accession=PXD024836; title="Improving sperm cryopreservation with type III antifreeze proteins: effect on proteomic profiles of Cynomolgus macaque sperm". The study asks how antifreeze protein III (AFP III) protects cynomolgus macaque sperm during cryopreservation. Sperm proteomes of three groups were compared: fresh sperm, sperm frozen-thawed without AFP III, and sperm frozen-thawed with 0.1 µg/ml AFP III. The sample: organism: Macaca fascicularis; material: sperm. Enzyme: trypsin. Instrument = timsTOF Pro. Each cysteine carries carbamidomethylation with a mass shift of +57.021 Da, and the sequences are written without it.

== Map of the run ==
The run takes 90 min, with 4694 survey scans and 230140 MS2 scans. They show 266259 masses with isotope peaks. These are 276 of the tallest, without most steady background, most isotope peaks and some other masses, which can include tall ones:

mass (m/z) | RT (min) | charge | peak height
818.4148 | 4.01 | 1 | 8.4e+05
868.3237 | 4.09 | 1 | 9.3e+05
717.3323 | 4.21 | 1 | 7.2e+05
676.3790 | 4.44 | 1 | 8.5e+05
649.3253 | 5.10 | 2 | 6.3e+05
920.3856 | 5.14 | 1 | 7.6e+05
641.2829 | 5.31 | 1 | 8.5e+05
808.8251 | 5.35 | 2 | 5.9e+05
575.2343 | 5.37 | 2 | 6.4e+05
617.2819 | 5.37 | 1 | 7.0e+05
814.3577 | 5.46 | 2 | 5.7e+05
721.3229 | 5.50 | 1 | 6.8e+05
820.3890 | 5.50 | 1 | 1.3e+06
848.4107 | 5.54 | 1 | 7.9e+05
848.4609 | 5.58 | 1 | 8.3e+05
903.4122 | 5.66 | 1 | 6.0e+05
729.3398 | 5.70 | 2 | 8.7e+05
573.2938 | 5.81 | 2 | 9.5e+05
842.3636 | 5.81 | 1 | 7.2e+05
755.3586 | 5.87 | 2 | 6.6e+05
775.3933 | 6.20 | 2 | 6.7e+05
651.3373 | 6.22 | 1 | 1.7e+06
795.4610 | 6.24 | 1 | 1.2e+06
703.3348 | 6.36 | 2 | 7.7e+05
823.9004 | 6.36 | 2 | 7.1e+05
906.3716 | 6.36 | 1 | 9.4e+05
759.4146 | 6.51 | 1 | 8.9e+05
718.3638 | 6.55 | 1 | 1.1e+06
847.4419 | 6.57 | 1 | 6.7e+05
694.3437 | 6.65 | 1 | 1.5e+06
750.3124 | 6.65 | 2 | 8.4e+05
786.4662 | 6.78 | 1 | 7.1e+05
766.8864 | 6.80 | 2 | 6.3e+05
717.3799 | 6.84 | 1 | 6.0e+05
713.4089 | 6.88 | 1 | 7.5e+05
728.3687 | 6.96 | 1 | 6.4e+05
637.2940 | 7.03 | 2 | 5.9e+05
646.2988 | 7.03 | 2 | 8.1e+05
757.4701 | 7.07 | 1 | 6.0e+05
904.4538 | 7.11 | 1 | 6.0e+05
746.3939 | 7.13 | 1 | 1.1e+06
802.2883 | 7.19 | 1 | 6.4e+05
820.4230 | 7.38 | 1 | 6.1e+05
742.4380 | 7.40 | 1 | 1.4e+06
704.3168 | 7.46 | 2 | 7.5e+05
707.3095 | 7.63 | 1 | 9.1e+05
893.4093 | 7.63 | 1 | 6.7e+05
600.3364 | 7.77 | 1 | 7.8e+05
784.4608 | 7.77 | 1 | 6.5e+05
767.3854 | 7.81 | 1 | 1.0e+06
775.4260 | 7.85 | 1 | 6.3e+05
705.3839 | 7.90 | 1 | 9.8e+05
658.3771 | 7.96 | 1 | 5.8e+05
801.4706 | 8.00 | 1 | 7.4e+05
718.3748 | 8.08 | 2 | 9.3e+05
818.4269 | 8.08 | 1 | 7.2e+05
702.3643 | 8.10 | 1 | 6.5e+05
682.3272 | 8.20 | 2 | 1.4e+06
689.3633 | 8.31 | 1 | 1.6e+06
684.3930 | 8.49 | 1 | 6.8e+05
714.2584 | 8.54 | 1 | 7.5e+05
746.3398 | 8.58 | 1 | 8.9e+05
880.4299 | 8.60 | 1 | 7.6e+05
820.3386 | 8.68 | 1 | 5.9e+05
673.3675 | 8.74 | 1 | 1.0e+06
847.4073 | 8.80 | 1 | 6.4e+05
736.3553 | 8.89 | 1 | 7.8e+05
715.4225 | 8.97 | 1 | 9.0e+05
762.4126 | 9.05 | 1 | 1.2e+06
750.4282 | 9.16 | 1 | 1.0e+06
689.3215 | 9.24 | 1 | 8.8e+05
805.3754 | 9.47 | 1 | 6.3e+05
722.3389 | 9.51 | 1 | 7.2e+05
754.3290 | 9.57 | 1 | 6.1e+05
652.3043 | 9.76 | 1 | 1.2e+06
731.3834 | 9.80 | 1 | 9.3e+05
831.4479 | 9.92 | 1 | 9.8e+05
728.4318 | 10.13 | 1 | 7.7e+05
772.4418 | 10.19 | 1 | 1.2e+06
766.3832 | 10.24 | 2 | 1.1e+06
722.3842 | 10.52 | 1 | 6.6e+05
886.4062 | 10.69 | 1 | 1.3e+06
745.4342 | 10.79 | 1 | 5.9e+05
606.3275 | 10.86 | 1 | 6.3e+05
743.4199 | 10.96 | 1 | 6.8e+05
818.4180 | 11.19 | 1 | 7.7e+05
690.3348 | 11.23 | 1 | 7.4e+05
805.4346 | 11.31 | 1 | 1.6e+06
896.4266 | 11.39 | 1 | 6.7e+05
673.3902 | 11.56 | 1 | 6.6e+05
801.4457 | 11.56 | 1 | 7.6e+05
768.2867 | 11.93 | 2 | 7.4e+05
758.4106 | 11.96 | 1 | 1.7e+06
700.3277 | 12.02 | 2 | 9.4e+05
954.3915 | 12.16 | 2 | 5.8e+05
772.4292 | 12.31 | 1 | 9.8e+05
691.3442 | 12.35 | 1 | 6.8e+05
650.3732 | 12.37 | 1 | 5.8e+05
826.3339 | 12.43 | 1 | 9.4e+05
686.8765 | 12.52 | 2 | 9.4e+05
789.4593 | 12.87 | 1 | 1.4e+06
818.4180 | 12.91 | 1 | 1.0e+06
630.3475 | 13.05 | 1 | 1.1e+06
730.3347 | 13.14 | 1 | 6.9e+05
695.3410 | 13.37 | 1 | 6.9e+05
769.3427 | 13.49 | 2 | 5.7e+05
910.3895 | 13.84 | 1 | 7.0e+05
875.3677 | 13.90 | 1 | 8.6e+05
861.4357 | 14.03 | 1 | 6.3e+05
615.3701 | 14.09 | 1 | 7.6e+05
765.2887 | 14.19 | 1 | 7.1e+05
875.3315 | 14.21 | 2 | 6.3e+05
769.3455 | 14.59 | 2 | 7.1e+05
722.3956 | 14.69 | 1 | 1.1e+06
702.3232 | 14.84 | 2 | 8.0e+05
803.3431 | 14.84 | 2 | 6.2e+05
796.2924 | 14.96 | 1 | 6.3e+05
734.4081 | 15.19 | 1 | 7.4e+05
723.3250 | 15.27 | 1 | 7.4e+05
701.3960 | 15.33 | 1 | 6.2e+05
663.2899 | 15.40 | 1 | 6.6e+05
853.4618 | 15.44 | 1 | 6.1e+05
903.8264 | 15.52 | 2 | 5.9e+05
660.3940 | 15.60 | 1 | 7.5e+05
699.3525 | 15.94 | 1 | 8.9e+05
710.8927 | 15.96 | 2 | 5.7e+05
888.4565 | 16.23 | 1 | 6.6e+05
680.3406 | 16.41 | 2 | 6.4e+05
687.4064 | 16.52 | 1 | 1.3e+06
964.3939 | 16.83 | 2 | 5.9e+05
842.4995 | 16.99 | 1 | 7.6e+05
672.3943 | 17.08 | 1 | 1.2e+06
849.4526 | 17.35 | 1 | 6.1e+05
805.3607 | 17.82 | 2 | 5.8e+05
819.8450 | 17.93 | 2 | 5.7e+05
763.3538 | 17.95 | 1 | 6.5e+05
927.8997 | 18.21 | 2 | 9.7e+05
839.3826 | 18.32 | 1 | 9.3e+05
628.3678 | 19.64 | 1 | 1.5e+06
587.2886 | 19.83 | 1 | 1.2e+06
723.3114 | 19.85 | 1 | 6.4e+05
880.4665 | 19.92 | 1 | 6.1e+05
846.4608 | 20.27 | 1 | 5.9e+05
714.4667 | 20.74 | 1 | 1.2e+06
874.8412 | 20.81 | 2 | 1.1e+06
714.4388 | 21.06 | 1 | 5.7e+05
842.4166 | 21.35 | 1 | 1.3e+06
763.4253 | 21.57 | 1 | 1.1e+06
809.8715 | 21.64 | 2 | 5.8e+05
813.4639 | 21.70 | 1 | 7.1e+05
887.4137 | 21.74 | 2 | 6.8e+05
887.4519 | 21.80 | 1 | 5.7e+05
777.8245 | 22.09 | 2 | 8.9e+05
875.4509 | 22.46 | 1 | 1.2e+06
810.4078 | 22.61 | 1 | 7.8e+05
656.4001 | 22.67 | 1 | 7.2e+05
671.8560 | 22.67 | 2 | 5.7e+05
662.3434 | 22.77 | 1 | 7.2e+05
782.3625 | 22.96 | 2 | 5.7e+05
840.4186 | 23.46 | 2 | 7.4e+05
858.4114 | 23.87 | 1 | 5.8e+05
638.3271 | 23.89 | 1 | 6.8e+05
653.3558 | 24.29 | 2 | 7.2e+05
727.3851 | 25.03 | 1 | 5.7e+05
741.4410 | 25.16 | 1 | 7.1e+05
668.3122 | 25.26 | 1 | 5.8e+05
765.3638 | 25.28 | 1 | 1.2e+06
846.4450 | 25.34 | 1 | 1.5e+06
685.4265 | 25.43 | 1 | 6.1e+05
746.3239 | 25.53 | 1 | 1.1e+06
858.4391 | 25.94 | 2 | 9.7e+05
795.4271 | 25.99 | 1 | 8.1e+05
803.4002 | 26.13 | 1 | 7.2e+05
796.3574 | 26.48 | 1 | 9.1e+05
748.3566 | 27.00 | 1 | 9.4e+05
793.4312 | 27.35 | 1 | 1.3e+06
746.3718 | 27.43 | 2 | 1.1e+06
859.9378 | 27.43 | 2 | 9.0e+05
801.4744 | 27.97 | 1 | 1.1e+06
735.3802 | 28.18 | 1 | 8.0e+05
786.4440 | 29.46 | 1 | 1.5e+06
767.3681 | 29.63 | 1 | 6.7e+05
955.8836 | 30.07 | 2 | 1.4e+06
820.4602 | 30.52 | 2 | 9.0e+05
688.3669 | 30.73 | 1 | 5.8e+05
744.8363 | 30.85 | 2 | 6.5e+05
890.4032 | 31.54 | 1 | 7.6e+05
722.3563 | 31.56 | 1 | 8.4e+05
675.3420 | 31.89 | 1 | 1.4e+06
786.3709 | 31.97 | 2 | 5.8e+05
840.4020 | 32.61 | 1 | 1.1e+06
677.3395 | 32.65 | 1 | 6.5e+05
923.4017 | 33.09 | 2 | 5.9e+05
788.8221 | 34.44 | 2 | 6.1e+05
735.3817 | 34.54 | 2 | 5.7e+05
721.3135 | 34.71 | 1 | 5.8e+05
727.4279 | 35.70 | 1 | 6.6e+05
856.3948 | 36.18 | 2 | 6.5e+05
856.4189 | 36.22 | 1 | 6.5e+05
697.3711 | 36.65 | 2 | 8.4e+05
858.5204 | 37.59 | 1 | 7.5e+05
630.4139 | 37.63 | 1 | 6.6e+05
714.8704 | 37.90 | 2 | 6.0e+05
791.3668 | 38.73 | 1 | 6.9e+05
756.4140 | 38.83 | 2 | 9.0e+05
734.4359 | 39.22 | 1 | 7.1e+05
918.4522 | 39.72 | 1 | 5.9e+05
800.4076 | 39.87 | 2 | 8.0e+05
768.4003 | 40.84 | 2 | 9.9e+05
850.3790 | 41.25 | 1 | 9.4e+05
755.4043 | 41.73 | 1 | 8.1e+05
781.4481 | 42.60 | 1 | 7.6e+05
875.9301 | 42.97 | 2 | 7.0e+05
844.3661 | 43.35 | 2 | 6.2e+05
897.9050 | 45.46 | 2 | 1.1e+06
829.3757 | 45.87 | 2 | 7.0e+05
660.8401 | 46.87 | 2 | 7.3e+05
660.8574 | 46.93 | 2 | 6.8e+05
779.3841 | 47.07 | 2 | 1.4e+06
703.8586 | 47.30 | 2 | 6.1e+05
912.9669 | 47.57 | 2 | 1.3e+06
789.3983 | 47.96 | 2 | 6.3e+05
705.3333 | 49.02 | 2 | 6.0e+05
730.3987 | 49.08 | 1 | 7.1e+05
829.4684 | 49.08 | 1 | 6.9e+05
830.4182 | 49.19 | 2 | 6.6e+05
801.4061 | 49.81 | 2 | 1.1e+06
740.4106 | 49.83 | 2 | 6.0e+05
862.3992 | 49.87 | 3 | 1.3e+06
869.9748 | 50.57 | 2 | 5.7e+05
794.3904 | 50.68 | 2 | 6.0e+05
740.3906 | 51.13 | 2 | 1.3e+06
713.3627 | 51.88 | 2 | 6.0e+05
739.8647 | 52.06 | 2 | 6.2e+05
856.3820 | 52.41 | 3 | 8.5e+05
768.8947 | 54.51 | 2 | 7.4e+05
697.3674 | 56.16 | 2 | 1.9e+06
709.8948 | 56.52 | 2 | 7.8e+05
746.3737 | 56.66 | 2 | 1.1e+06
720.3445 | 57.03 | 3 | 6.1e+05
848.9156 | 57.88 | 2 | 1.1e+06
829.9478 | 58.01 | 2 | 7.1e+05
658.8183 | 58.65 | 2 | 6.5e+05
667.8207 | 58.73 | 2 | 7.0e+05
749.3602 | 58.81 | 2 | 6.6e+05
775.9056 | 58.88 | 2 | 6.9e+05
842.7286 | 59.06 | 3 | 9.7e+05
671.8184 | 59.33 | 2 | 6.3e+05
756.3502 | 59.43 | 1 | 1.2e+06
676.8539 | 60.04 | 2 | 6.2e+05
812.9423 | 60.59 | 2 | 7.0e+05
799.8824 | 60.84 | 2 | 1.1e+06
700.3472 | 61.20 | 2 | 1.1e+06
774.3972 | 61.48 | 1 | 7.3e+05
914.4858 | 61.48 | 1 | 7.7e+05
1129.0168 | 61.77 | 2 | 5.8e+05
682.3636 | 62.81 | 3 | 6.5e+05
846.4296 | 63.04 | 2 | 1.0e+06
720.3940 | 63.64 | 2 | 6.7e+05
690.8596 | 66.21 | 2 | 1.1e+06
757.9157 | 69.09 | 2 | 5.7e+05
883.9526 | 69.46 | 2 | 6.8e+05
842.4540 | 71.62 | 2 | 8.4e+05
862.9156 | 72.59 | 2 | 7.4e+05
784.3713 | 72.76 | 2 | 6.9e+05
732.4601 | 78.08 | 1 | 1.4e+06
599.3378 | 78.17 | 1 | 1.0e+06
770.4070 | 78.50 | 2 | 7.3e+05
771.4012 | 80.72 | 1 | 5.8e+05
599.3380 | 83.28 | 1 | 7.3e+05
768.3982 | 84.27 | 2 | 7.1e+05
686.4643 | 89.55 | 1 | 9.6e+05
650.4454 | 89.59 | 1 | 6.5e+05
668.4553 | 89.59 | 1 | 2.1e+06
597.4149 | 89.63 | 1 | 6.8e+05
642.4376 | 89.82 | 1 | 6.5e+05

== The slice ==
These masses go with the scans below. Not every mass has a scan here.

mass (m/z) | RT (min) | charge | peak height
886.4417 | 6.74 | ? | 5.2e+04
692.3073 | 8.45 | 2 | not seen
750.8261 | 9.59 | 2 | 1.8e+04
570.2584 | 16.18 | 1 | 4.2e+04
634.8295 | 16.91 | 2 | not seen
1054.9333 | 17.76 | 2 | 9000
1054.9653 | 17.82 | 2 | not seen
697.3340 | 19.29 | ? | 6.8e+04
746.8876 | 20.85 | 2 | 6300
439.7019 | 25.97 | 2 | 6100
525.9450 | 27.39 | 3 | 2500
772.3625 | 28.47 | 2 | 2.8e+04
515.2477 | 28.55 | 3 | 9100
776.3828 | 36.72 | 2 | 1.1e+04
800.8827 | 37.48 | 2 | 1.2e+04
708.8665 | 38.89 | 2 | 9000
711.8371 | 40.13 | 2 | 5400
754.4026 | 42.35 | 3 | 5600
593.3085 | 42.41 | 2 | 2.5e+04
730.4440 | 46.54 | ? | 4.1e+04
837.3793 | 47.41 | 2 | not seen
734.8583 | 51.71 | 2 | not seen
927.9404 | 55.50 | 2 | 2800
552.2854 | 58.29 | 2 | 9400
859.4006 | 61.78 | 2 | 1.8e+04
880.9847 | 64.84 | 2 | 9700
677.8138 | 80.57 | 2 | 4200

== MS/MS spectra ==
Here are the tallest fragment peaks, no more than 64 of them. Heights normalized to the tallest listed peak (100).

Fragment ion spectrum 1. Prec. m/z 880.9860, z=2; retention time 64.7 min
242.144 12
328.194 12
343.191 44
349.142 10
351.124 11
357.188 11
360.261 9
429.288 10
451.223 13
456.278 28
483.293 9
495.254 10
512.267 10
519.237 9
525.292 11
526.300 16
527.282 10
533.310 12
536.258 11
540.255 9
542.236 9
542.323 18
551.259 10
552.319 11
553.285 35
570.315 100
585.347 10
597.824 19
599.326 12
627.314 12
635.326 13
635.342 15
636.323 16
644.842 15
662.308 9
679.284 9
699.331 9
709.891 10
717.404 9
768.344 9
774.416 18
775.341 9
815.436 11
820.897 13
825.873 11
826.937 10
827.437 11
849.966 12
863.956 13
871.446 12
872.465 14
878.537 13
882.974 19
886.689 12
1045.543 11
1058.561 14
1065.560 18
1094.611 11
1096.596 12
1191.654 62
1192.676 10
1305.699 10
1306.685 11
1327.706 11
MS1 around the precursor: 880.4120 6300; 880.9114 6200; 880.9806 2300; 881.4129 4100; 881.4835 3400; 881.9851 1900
Best match: LTQLNPESSLFIIASK
Confidence in the match: likely, 80%
Close rivals: anything else (long shot, 20%)
Identified fragments: 570.315 (b5), 1191.654 (y11), 343.191 (b3), 553.285 (b5-NH3), 456.278 (b4), 542.323 (a5), 1065.560 (b10-H2O), 644.842 (y12-NH3²⁺), 872.465 (precursor-NH3²⁺), 878.537 (y8), 552.319 (b5-H2O), 815.436 (y15-H2O²⁺), 1094.611 (y10), 709.891 (y13²⁺), 1305.699 (y12), 483.293 (y9²⁺)

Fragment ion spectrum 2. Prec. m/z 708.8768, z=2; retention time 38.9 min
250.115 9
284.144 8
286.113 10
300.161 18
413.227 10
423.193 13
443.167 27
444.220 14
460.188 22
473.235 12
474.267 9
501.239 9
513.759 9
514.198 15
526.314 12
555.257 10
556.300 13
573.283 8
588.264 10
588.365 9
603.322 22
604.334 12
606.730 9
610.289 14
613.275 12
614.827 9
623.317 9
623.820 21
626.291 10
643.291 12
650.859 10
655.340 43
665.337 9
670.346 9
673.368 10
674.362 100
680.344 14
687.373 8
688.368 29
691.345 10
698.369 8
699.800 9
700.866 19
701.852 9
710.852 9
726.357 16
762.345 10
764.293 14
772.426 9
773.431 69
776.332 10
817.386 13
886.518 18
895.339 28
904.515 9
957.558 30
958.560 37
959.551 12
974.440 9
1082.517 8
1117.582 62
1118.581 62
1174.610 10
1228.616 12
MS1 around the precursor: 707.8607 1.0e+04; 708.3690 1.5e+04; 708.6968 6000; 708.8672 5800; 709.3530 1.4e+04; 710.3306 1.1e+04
Best match: K[Carbamyl]QCALVALEDVK
Confidence in the match: very likely, 90%
Close rivals: none
Identified fragments: 674.362 (y6), 773.431 (y7), 1118.581 (y10 isotope), 1117.582 (y10), 957.558 (y9), 443.167 (b3-NH3), 603.322 (y5), 460.188 (b3), 886.518 (y8), 300.161 (b2), 726.357 (b6-NH3), 514.198 (b4-NH3), 444.220 (int CALV), 1228.616 (y11-NH3), 626.291 (b5-H2O), 614.827 (y11-NH3²⁺), 623.317 (y11²⁺)

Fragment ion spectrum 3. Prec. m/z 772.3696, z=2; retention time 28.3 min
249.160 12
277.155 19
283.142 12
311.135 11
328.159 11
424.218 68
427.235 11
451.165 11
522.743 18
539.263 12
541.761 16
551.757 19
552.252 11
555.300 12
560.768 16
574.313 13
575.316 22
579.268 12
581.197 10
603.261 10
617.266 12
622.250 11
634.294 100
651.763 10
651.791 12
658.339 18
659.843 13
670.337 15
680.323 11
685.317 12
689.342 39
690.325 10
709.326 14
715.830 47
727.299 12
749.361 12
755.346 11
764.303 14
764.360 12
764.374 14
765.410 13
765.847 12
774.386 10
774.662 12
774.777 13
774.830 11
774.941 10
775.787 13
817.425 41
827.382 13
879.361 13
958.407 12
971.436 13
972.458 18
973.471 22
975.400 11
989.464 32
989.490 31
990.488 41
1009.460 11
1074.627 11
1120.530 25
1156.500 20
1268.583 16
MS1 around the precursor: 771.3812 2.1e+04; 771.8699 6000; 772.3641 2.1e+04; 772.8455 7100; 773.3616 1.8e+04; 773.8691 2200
Best match: LYFMGDKDGQLEK
Confidence in the match: near certain, 99%
Close rivals: none
Identified fragments: 634.294 (y11²⁺), 424.218 (b3), 715.830 (y12²⁺), 817.425 (y7), 689.342 (y6), 989.490 (y9), 1120.530 (y10), 551.757 (y10-H2O²⁺), 277.155 (b2), 972.458 (y9-NH3), 560.768 (y10²⁺), 1268.583 (b11), 574.313 (y5), 249.160 (a2), 727.299 (b6), 283.142 (int YF-CO), 311.135 (int YF), 552.252 (y10-NH3²⁺), 1009.460 (b9-H2O), 690.325 (b12-H2O²⁺)

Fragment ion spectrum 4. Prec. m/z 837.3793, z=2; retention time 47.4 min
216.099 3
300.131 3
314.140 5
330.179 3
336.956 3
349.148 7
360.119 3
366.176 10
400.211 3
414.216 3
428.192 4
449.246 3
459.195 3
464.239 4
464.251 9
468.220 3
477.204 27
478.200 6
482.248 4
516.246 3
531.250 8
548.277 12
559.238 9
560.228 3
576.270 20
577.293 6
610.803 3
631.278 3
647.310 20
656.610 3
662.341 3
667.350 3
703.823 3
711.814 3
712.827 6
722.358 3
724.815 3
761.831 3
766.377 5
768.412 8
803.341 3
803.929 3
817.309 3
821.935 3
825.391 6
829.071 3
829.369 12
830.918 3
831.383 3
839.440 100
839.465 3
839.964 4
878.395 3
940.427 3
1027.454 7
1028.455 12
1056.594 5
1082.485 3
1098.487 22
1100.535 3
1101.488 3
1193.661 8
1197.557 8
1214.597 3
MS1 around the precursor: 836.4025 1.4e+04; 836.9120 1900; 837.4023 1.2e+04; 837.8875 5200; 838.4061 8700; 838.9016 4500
Best match: YANQVASDMMVSVMK
Confidence in the match: near certain, 99%
Close rivals: none
Identified fragments: 477.204 (b4), 1098.487 (y10), 647.310 (b6), 576.270 (b5), 548.277 (a5), 559.238 (b5-NH3), 464.251 (y4), 1197.557 (y11), 1027.454 (y9), 349.148 (b3), 825.391 (y7), 459.195 (b4-H2O), 940.427 (y8), 711.814 (y13-NH3²⁺)

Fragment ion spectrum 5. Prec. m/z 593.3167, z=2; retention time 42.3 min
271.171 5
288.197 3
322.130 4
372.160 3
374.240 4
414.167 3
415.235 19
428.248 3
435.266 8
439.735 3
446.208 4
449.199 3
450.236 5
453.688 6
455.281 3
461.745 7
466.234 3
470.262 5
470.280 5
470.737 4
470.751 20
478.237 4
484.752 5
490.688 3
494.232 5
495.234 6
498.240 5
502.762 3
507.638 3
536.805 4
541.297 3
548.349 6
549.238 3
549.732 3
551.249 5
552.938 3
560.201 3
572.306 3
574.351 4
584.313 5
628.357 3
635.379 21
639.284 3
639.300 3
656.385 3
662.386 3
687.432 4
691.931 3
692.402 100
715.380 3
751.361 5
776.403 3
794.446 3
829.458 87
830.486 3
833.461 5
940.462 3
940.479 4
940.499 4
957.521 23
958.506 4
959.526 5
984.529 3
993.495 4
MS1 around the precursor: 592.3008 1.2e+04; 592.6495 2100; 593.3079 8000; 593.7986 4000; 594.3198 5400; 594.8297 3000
Best match: DLQHGSLFLR
Confidence in the match: near certain, 99%
Close rivals: none
Identified fragments: 692.402 (y6), 829.458 (y7), 957.521 (y8), 635.379 (y5), 470.751 (y8-NH3²⁺), 415.235 (y7²⁺), 435.266 (y3), 548.349 (y4), 551.249 (b5), 584.313 (precursor-H2O²⁺), 470.262 (y8-H2O²⁺), 751.361 (b7), 494.232 (b4), 271.171 (y2-NH3), 993.495 (b9-H2O), 940.499 (y8-NH3), 374.240 (int LFL), 288.197 (y2), 466.234 (a4)

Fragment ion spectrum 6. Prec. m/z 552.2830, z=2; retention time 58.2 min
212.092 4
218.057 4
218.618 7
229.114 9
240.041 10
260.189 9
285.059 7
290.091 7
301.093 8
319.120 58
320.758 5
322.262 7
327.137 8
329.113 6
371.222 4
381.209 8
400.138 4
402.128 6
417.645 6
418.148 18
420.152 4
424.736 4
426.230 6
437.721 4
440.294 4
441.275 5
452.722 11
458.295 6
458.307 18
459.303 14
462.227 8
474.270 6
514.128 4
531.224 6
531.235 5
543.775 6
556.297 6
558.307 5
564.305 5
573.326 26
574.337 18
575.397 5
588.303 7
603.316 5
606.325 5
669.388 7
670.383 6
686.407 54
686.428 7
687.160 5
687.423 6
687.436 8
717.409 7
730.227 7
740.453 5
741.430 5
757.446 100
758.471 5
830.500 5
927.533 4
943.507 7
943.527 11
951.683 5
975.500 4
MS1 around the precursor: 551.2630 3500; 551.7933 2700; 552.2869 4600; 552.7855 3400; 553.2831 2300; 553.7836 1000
Best match: CWALDGLLR
Confidence in the match: near certain, 99%
Close rivals: none
Identified fragments: 757.446 (y7), 319.120 (a2), 573.326 (y5), 418.148 (b3), 458.307 (y4), 943.527 (y8), 229.114 (int LD), 669.388 (y6-NH3), 686.428 (y6), 556.297 (y5-NH3), 543.775 (precursor-NH3²⁺), 441.275 (y4-NH3), 531.235 (b4), 440.294 (y4-H2O), 400.138 (b3-H2O)

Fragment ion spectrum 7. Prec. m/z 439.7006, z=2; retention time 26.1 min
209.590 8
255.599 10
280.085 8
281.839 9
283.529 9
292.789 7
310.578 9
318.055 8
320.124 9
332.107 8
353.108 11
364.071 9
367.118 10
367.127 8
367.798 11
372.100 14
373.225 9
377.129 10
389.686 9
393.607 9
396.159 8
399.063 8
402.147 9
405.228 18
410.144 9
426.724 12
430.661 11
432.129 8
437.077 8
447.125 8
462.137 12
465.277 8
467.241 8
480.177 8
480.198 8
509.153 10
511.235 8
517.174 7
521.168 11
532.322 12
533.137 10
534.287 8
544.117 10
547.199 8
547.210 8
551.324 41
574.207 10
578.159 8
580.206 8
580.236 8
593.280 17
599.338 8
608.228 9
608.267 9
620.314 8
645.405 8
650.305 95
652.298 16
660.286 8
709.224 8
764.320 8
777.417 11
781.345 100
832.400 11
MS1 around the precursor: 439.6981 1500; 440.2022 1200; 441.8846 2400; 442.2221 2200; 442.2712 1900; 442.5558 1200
Best match: PMGGMMVR
Confidence in the match: near certain, 98%
Close rivals: none
Identified fragments: 781.345 (y7), 650.305 (y6), 405.228 (y3), 593.280 (y5), 377.129 (int MGGM), 764.320 (y7-NH3)

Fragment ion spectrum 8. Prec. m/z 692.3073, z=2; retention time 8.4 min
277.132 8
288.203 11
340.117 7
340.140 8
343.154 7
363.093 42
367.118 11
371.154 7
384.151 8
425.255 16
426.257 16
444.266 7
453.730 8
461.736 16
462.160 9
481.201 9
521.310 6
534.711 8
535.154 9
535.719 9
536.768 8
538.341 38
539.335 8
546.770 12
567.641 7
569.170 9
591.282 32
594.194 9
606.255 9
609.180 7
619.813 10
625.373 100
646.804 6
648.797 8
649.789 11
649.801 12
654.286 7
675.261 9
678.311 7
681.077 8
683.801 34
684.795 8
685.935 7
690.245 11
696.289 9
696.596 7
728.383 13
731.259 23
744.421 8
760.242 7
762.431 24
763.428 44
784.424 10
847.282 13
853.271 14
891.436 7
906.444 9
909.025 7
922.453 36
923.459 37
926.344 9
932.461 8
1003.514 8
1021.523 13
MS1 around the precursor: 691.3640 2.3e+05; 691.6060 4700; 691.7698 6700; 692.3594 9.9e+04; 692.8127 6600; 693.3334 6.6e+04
Best match: SDCVCHSLHLR
Confidence in the match: near certain, 99%
Close rivals: none
Identified fragments: 625.373 (y5), 363.093 (b3), 538.341 (y4), 923.459 (y7 isotope), 922.453 (y7), 683.801 (precursor-NH3²⁺), 591.282 (y9²⁺), 762.431 (y6), 425.255 (y3), 461.736 (y7²⁺), 1021.523 (y8), 288.203 (y2), 462.160 (b4), 648.797 (y10²⁺), 744.421 (y6-H2O), 1003.514 (y8-H2O), 521.310 (y4-NH3)

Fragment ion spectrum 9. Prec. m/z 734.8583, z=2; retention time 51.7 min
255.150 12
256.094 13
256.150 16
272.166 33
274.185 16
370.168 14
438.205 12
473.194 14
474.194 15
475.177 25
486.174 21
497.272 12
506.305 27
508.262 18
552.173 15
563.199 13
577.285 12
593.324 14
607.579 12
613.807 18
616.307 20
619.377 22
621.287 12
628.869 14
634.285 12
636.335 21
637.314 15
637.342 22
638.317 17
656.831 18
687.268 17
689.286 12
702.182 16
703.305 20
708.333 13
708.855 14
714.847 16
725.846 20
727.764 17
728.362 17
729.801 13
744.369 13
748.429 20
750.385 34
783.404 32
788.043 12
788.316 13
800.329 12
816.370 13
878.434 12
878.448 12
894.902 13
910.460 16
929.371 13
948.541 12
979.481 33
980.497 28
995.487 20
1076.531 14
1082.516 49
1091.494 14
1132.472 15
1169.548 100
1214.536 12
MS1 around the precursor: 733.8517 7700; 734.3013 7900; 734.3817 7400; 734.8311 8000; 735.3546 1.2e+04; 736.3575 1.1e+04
Best match: WISSSCEIIAFR
Confidence in the match: very likely, 90%
Close rivals: none
Identified fragments: 1169.548 (y10), 1082.516 (y9), 506.305 (y4), 619.377 (y5), 995.487 (y8), 748.429 (y6), 725.846 (precursor-H2O²⁺)

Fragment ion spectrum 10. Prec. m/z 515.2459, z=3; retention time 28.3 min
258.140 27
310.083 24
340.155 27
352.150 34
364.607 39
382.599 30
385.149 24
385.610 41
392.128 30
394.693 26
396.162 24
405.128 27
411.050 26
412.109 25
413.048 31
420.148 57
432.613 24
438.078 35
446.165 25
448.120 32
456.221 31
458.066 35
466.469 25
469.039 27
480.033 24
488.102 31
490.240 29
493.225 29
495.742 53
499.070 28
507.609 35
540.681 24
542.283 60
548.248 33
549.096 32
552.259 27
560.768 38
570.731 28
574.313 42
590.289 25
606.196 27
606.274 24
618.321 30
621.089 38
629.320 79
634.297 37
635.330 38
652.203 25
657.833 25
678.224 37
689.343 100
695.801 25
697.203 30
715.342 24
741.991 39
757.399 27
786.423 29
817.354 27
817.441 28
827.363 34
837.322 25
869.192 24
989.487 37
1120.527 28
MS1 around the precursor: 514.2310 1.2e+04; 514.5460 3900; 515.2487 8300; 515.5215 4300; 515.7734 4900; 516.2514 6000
The same neutral mass as scan 3, at another charge and at about the same time. The peaks in common include scan 3's y5, y6, y7, y9, y10, y10²⁺ and y11²⁺.
Best match: LYFMGDKDGQLEK
Confidence in the match: near certain, 99%
Close rivals: none
Identified fragments: 689.343 (y6), 574.313 (y5), 560.768 (y10²⁺), 634.297 (y11²⁺), 989.487 (y9), 1120.527 (y10), 817.441 (y7), 258.140 (y2-H2O), 552.259 (y10-NH3²⁺)

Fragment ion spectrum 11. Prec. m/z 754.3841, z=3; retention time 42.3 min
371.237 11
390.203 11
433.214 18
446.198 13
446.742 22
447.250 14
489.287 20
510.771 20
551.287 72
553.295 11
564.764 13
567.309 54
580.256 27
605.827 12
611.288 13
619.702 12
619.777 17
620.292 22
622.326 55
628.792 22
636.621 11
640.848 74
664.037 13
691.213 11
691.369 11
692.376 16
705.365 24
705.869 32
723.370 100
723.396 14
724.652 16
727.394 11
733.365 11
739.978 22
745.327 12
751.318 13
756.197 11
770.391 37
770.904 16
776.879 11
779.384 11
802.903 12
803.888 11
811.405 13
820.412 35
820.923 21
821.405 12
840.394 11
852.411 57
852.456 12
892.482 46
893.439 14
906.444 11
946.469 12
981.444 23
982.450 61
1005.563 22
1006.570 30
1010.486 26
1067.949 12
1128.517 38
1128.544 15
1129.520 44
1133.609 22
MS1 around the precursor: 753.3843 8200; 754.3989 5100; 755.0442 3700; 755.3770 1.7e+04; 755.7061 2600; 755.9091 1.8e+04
Best match: IKEEHLAALQFEETATQFR
Confidence in the match: near certain, 99%
Close rivals: none
Identified fragments: 723.370 (y6), 640.848 (b11²⁺), 551.287 (y4), 852.411 (y7), 622.326 (y5), 567.309 (b10²⁺), 892.482 (b8), 1129.520 (y9 isotope), 1128.517 (y9), 820.412 (b14²⁺), 705.869 (b12²⁺ isotope), 1010.486 (y17²⁺), 705.365 (b12²⁺), 981.444 (y8), 1133.609 (b10), 620.292 (b5-NH3), 628.792 (y10²⁺), 446.742 (b8²⁺), 1005.563 (b9), 433.214 (y3-NH3), 619.777 (y10-H2O²⁺), 564.764 (y9²⁺), 811.405 (b14-H2O²⁺), 906.444 (b16²⁺)

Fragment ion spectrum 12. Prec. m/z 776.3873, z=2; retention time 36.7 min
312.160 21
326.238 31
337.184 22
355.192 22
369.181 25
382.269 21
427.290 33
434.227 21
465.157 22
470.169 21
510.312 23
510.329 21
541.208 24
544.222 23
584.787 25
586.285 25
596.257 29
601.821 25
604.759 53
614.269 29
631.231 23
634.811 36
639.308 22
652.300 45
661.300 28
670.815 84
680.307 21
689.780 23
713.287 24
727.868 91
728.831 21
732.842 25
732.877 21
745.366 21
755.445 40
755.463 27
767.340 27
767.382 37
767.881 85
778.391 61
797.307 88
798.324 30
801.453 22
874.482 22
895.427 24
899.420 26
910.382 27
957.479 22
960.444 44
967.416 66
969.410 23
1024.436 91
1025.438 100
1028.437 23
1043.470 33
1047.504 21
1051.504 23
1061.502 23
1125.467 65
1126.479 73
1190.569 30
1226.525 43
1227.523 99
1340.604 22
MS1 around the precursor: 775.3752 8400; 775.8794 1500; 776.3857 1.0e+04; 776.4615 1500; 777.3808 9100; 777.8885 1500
Best match: VILTTGGIDDM[Oxidation]CLK
Confidence in the match: likely, 80%
Close rivals: anything else (long shot, 20%)
Identified fragments: 1025.438 (y9 isotope), 1024.436 (y9), 797.307 (y6), 767.881 (precursor-NH3²⁺), 1126.479 (y10 isotope), 967.416 (y8), 1125.467 (y10), 604.759 (y11-H2O²⁺), 960.444 (y9-CH4SO), 1226.525 (y11), 767.382 (precursor-H2O²⁺), 427.290 (b4), 326.238 (b3), 661.300 (y12-H2O²⁺), 755.463 (b8), 910.382 (y7), 510.329 (b5-H2O)

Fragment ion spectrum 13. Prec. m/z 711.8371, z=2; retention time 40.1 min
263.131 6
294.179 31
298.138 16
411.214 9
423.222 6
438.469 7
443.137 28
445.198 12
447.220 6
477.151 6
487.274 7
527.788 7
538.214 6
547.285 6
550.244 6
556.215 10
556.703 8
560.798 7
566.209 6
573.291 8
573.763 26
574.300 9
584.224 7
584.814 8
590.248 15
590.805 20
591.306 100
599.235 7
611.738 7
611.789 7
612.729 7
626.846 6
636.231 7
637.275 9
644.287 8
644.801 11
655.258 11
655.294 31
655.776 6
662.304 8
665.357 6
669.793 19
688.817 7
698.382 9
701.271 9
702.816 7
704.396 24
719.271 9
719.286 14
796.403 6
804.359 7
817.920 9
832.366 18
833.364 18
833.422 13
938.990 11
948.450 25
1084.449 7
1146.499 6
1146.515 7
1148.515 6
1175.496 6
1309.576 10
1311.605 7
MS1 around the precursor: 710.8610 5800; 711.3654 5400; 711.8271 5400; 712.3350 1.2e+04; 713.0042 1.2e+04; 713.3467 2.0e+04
Best match: LYS[Dehydrated]EDELPAEFK
Confidence in the match: toss-up, 50%
Close rivals: LYSE[Dehydrated]DELPAEFK (long shot, 35%); anything else (long shot, 15%)
The doubt is over which residue is modified.
Identified fragments (first sequence): 591.306 (y5), 655.294 (y11²⁺), 294.179 (y2), 443.137 (int S[Dehydrated]EDE), 573.763 (y10²⁺), 948.450 (y8), 704.396 (y6), 832.366 (b7), 833.364 (b7 isotope), 298.138 (int PAE), 590.248 (b5), 719.286 (b6), 833.422 (y7), 1309.576 (y11), 701.271 (b6-H2O), 573.291 (y5-H2O), 1146.515 (y10), 423.222 (y3)

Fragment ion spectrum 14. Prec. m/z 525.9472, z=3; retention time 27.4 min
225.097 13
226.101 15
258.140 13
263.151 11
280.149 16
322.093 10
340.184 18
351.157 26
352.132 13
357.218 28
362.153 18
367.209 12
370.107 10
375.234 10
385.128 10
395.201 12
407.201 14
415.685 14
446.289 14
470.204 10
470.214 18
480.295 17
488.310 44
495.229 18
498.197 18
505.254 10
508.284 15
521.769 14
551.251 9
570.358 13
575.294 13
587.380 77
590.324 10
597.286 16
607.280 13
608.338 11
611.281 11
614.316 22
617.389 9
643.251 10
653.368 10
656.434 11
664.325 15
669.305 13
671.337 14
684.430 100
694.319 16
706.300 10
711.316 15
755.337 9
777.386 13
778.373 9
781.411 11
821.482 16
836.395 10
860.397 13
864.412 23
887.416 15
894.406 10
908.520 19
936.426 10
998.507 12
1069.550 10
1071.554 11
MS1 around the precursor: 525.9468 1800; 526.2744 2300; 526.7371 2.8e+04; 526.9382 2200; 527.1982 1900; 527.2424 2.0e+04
Best match: GLSHICSHPVLVTR
Confidence in the match: near certain, 99%
Close rivals: none
Identified fragments: 684.430 (y6), 587.380 (y5), 488.310 (y4), 357.218 (y3-H2O), 908.520 (y8), 495.229 (b9²⁺), 821.482 (y7), 508.284 (b5), 258.140 (b3), 570.358 (y5-NH3), 395.201 (b4), 375.234 (y3), 755.337 (b7)

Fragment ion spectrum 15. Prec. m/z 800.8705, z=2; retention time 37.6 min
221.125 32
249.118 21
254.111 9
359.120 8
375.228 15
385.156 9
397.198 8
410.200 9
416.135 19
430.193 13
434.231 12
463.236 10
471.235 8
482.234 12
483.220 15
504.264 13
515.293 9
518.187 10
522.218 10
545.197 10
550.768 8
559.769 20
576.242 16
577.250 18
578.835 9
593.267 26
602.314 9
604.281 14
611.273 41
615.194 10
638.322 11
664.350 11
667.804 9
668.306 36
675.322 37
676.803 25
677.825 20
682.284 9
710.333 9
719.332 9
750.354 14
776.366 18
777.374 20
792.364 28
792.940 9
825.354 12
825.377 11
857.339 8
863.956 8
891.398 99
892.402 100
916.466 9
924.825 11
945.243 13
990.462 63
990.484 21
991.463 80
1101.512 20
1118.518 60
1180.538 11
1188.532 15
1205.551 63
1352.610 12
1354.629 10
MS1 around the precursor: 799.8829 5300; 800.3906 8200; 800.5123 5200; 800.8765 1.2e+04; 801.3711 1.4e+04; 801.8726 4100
Best match: TFFSQVDTGNEDLK
Confidence in the match: near certain, 99%
Close rivals: none
Identified fragments: 892.402 (y8 isotope), 891.398 (y8), 1205.551 (y11), 1118.518 (y10), 611.273 (b5), 675.322 (y6), 668.306 (y12-NH3²⁺), 221.125 (a2), 792.364 (precursor-NH3²⁺), 593.267 (b5-H2O), 676.803 (y12²⁺), 249.118 (b2), 990.484 (y9), 1101.512 (y10-NH3), 559.769 (y10²⁺), 416.135 (int GNED), 776.366 (y7), 375.228 (y3), 483.220 (b4), 1188.532 (y11-NH3), 750.354 (y13²⁺), 504.264 (y4), 430.193 (int SQVD), 1352.610 (y12), 825.377 (b7), 710.333 (b6), 667.804 (y12-H2O²⁺), 550.768 (y10-H2O²⁺)

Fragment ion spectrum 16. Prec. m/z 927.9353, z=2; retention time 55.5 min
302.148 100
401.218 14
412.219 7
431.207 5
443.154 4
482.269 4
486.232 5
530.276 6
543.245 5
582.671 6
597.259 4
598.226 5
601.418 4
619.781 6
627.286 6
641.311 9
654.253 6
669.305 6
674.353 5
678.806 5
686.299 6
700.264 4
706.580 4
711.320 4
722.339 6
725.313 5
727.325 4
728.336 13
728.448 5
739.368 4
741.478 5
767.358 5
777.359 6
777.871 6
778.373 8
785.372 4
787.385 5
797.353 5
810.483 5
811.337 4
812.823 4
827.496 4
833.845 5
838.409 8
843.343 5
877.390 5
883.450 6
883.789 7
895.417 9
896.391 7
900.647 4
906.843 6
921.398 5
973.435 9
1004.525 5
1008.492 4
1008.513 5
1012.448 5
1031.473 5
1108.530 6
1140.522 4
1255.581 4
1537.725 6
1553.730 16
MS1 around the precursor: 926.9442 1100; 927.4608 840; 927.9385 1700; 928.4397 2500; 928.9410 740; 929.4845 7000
Best match: VETDTIGAGEGPQQAVPW
Confidence in the match: very likely, 85%
Close rivals: anything else (long shot, 15%)
Identified fragments: 302.148 (y2), 1553.730 (b16), 401.218 (y3), 973.435 (b10), 641.311 (b6-H2O), 1012.448 (b11-H2O), 787.385 (b8), 1255.581 (b13)

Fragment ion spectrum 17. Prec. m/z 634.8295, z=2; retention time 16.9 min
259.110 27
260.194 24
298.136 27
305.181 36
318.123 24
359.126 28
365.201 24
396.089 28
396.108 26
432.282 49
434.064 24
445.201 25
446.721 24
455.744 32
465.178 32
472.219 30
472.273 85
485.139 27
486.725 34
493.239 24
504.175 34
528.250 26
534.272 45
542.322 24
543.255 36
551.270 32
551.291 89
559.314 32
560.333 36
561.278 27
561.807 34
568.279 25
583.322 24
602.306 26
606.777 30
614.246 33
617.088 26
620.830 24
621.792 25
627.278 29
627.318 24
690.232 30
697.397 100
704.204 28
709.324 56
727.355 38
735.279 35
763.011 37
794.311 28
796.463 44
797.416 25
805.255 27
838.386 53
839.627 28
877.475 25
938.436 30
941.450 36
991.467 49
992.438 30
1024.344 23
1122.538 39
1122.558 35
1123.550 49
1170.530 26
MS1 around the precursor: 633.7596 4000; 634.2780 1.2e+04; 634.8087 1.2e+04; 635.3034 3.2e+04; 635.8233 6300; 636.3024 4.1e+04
Best match: [Glu->pyro-Glu]-EDVFVHQTAIK
Confidence in the match: likely, 65%
Close rivals: anything else (long shot, 35%)
Identified fragments: 697.397 (y6), 472.273 (y8²⁺), 709.324 (b6), 432.282 (y4), 991.467 (b9-H2O), 796.463 (y7), 560.333 (y5), 1122.558 (b10), 992.438 (b9-NH3), 938.436 (b8), 298.136 (a3), 260.194 (y2), 542.322 (y5-H2O)

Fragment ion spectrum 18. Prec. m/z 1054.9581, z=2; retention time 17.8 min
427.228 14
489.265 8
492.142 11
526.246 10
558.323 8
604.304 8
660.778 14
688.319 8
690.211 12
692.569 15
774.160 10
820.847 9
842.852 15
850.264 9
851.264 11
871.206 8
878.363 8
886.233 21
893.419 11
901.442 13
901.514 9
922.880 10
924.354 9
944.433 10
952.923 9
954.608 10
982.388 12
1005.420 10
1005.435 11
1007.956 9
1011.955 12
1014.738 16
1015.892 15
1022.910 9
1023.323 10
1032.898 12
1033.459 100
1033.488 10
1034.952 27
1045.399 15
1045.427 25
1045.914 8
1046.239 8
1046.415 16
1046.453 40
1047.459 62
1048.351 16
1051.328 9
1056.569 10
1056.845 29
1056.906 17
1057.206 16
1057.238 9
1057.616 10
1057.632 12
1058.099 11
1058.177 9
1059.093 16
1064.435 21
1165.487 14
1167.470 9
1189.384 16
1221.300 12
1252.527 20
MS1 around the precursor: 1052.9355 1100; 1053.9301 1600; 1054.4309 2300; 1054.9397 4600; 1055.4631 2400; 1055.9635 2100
Best match: VPTQMEK[Carbamyl]STDTDEDNVTR
Confidence in the match: long shot, 35%
Close rivals: anything else (likely, 65%)
Identified fragments: 1046.453 (precursor-NH3²⁺), 1064.435 (y9), 1252.527 (y11), 1046.415 (y9-H2O), 1165.487 (y10), 1005.435 (y17²⁺), 944.433 (b8), 604.304 (y5), 489.265 (y4)

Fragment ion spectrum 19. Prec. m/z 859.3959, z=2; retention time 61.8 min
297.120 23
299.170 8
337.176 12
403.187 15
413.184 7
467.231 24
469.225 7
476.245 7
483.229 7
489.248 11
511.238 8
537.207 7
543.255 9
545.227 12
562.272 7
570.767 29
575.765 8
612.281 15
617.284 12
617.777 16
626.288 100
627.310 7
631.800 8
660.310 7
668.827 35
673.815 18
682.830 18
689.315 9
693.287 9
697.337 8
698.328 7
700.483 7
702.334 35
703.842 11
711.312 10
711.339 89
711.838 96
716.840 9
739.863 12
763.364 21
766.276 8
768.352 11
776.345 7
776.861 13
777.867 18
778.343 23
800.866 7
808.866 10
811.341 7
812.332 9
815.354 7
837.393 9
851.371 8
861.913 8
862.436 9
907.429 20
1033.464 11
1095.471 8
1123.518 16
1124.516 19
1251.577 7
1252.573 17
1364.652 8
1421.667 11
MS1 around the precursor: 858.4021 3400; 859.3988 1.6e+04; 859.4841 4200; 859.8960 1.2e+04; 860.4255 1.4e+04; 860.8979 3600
Best match: TPGTWNHITDQIGMF
Confidence in the match: near certain, 99%
Close rivals: none
Identified fragments: 626.288 (b11²⁺), 711.838 (b13²⁺ isotope), 711.339 (b13²⁺), 702.334 (b13-H2O²⁺), 467.231 (y4), 907.429 (b8), 1124.516 (b10 isotope), 673.815 (b12-H2O²⁺), 682.830 (b12²⁺), 617.777 (b11-NH3²⁺), 1123.518 (b10), 776.861 (b14²⁺), 617.284 (b11-H2O²⁺), 1421.667 (b13), 768.352 (b14-NH3²⁺), 808.866 (y14²⁺), 543.255 (b5), 693.287 (y6-NH3), 299.170 (int QIG), 1364.652 (b12), 1251.577 (b11), 776.345 (b7-H2O)

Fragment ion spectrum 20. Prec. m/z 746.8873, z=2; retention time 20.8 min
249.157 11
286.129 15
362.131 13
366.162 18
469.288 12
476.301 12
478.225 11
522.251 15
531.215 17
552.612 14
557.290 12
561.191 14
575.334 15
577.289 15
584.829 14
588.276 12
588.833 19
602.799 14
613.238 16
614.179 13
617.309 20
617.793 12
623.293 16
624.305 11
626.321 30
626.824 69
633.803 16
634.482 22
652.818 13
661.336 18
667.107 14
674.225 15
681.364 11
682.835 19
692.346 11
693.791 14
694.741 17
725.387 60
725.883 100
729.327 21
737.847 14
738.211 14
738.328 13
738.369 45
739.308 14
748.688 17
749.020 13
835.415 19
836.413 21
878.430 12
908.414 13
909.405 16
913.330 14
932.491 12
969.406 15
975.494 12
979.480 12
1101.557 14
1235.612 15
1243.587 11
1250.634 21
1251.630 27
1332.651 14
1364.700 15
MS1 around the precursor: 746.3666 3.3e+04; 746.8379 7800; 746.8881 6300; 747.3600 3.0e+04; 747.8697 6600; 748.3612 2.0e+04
Best match: KNPK[Carbamyl]FMETVVEK
Confidence in the match: long shot, 20%
Close rivals: KNPKFMETVVEK[Carbamyl] (long shot, 10%); K[Carbamyl]NPKFMETVVEK (long shot, 10%); anything else (toss-up, 60%)
The doubt is over which residue is modified.
Identified fragments (first sequence): 738.369 (precursor-NH3²⁺), 1251.630 (y10 isotope), 1250.634 (y10), 617.309 (y10-NH3²⁺), 682.835 (y11²⁺), 835.415 (y7), 577.289 (y9²⁺), 1364.700 (y11), 575.334 (y5), 1101.557 (b9-NH3)

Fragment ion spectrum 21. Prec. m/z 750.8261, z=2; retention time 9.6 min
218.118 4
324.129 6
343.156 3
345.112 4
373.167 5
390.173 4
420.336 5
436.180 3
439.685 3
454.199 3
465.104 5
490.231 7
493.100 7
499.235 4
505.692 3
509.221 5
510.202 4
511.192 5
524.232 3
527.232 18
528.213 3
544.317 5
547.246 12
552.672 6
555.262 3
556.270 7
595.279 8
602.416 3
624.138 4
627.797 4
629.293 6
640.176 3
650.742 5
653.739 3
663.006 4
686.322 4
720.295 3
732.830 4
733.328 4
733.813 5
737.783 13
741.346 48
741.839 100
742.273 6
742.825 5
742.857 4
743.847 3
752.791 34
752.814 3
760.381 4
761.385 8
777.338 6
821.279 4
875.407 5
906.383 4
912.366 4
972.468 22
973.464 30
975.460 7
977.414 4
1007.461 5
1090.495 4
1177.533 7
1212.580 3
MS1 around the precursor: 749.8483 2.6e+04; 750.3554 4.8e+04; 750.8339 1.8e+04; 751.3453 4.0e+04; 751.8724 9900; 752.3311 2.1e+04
Best match: AHDSLAETEGPDMK
Confidence in the match: near certain, 99%
Close rivals: none
Identified fragments: 547.246 (y5), 595.279 (b6), 490.231 (y4), 1177.533 (y11), 324.129 (b3), 777.338 (y7), 977.414 (y9), 906.383 (y8), 1090.495 (y10)
Probably mixed in: QNFHPDSEAAINR (2+, m/z 749.85): 390.173 (b3), 527.232 (b4), 544.317 (y5), 972.468 (y9)

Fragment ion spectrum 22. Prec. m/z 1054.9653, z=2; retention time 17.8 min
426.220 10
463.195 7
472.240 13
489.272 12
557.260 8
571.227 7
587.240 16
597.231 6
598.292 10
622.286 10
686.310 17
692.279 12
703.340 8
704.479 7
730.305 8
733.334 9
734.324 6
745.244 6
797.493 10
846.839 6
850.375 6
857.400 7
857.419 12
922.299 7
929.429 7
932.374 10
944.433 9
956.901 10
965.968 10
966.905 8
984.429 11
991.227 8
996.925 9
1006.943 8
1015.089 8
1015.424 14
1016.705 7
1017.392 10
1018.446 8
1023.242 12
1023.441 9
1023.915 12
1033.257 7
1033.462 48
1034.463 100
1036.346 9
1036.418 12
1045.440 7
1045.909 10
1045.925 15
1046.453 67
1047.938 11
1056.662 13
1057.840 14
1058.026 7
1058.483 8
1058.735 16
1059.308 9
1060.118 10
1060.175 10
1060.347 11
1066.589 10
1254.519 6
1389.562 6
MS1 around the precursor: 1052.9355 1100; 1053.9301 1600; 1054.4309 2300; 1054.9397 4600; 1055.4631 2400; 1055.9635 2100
Best match: VPTQMEK[Carbamyl]STDTDEDNVTR
Confidence in the match: toss-up, 40%
Close rivals: anything else (toss-up, 60%)
Identified fragments: 1046.453 (precursor-NH3²⁺), 686.310 (b6), 472.240 (y4-NH3), 489.272 (y4), 857.419 (b7), 622.286 (b11-H2O²⁺), 932.374 (y8-NH3), 956.901 (y16²⁺), 733.334 (y6), 996.925 (y17-NH3²⁺), 944.433 (b8), 557.260 (b5)

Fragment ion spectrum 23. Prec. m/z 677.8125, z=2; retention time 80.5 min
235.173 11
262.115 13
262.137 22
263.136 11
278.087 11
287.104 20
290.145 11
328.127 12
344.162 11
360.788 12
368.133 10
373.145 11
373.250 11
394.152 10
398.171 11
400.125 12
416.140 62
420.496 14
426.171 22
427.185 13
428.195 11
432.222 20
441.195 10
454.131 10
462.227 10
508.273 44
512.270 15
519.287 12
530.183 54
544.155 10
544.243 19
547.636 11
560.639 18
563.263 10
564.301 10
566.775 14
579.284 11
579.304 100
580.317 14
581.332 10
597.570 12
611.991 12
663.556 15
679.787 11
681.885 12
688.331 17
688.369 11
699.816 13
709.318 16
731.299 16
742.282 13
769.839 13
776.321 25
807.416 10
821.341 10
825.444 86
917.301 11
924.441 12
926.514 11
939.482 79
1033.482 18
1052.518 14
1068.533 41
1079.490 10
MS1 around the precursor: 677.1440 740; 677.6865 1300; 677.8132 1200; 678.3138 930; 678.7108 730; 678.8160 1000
Best match: unidentified

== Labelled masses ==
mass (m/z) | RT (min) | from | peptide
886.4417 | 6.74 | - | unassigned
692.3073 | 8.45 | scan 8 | SDCVCHSLHLR
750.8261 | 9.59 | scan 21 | AHDSLAETEGPDMK
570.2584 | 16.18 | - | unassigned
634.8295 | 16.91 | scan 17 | [Glu->pyro-Glu]-EDVFVHQTAIK (uncertain)
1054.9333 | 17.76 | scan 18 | VPTQMEK[Carbamyl]STDTDEDNVTR (only a guess)
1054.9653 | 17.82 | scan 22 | VPTQMEK[Carbamyl]STDTDEDNVTR (only a guess)
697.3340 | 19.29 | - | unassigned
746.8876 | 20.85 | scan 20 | KNPK[Carbamyl]FMETVVEK (only a guess)
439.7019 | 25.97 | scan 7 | PMGGMMVR
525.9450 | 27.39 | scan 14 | GLSHICSHPVLVTR
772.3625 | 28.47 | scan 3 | LYFMGDKDGQLEK
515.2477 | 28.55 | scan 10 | LYFMGDKDGQLEK
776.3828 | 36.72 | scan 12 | VILTTGGIDDM[Oxidation]CLK (uncertain)
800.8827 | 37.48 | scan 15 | TFFSQVDTGNEDLK
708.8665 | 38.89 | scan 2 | K[Carbamyl]QCALVALEDVK
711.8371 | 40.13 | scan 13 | LYS[Dehydrated]EDELPAEFK (site uncertain)
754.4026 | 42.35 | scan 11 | IKEEHLAALQFEETATQFR
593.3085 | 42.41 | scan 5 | DLQHGSLFLR
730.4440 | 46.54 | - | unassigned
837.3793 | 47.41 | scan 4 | YANQVASDMMVSVMK
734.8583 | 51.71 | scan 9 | WISSSCEIIAFR
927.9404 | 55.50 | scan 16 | VETDTIGAGEGPQQAVPW
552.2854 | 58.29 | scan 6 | CWALDGLLR
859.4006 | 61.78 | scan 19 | TPGTWNHITDQIGMF
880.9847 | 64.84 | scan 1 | LTQLNPESSLFIIASK (uncertain)
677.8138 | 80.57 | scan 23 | unassigned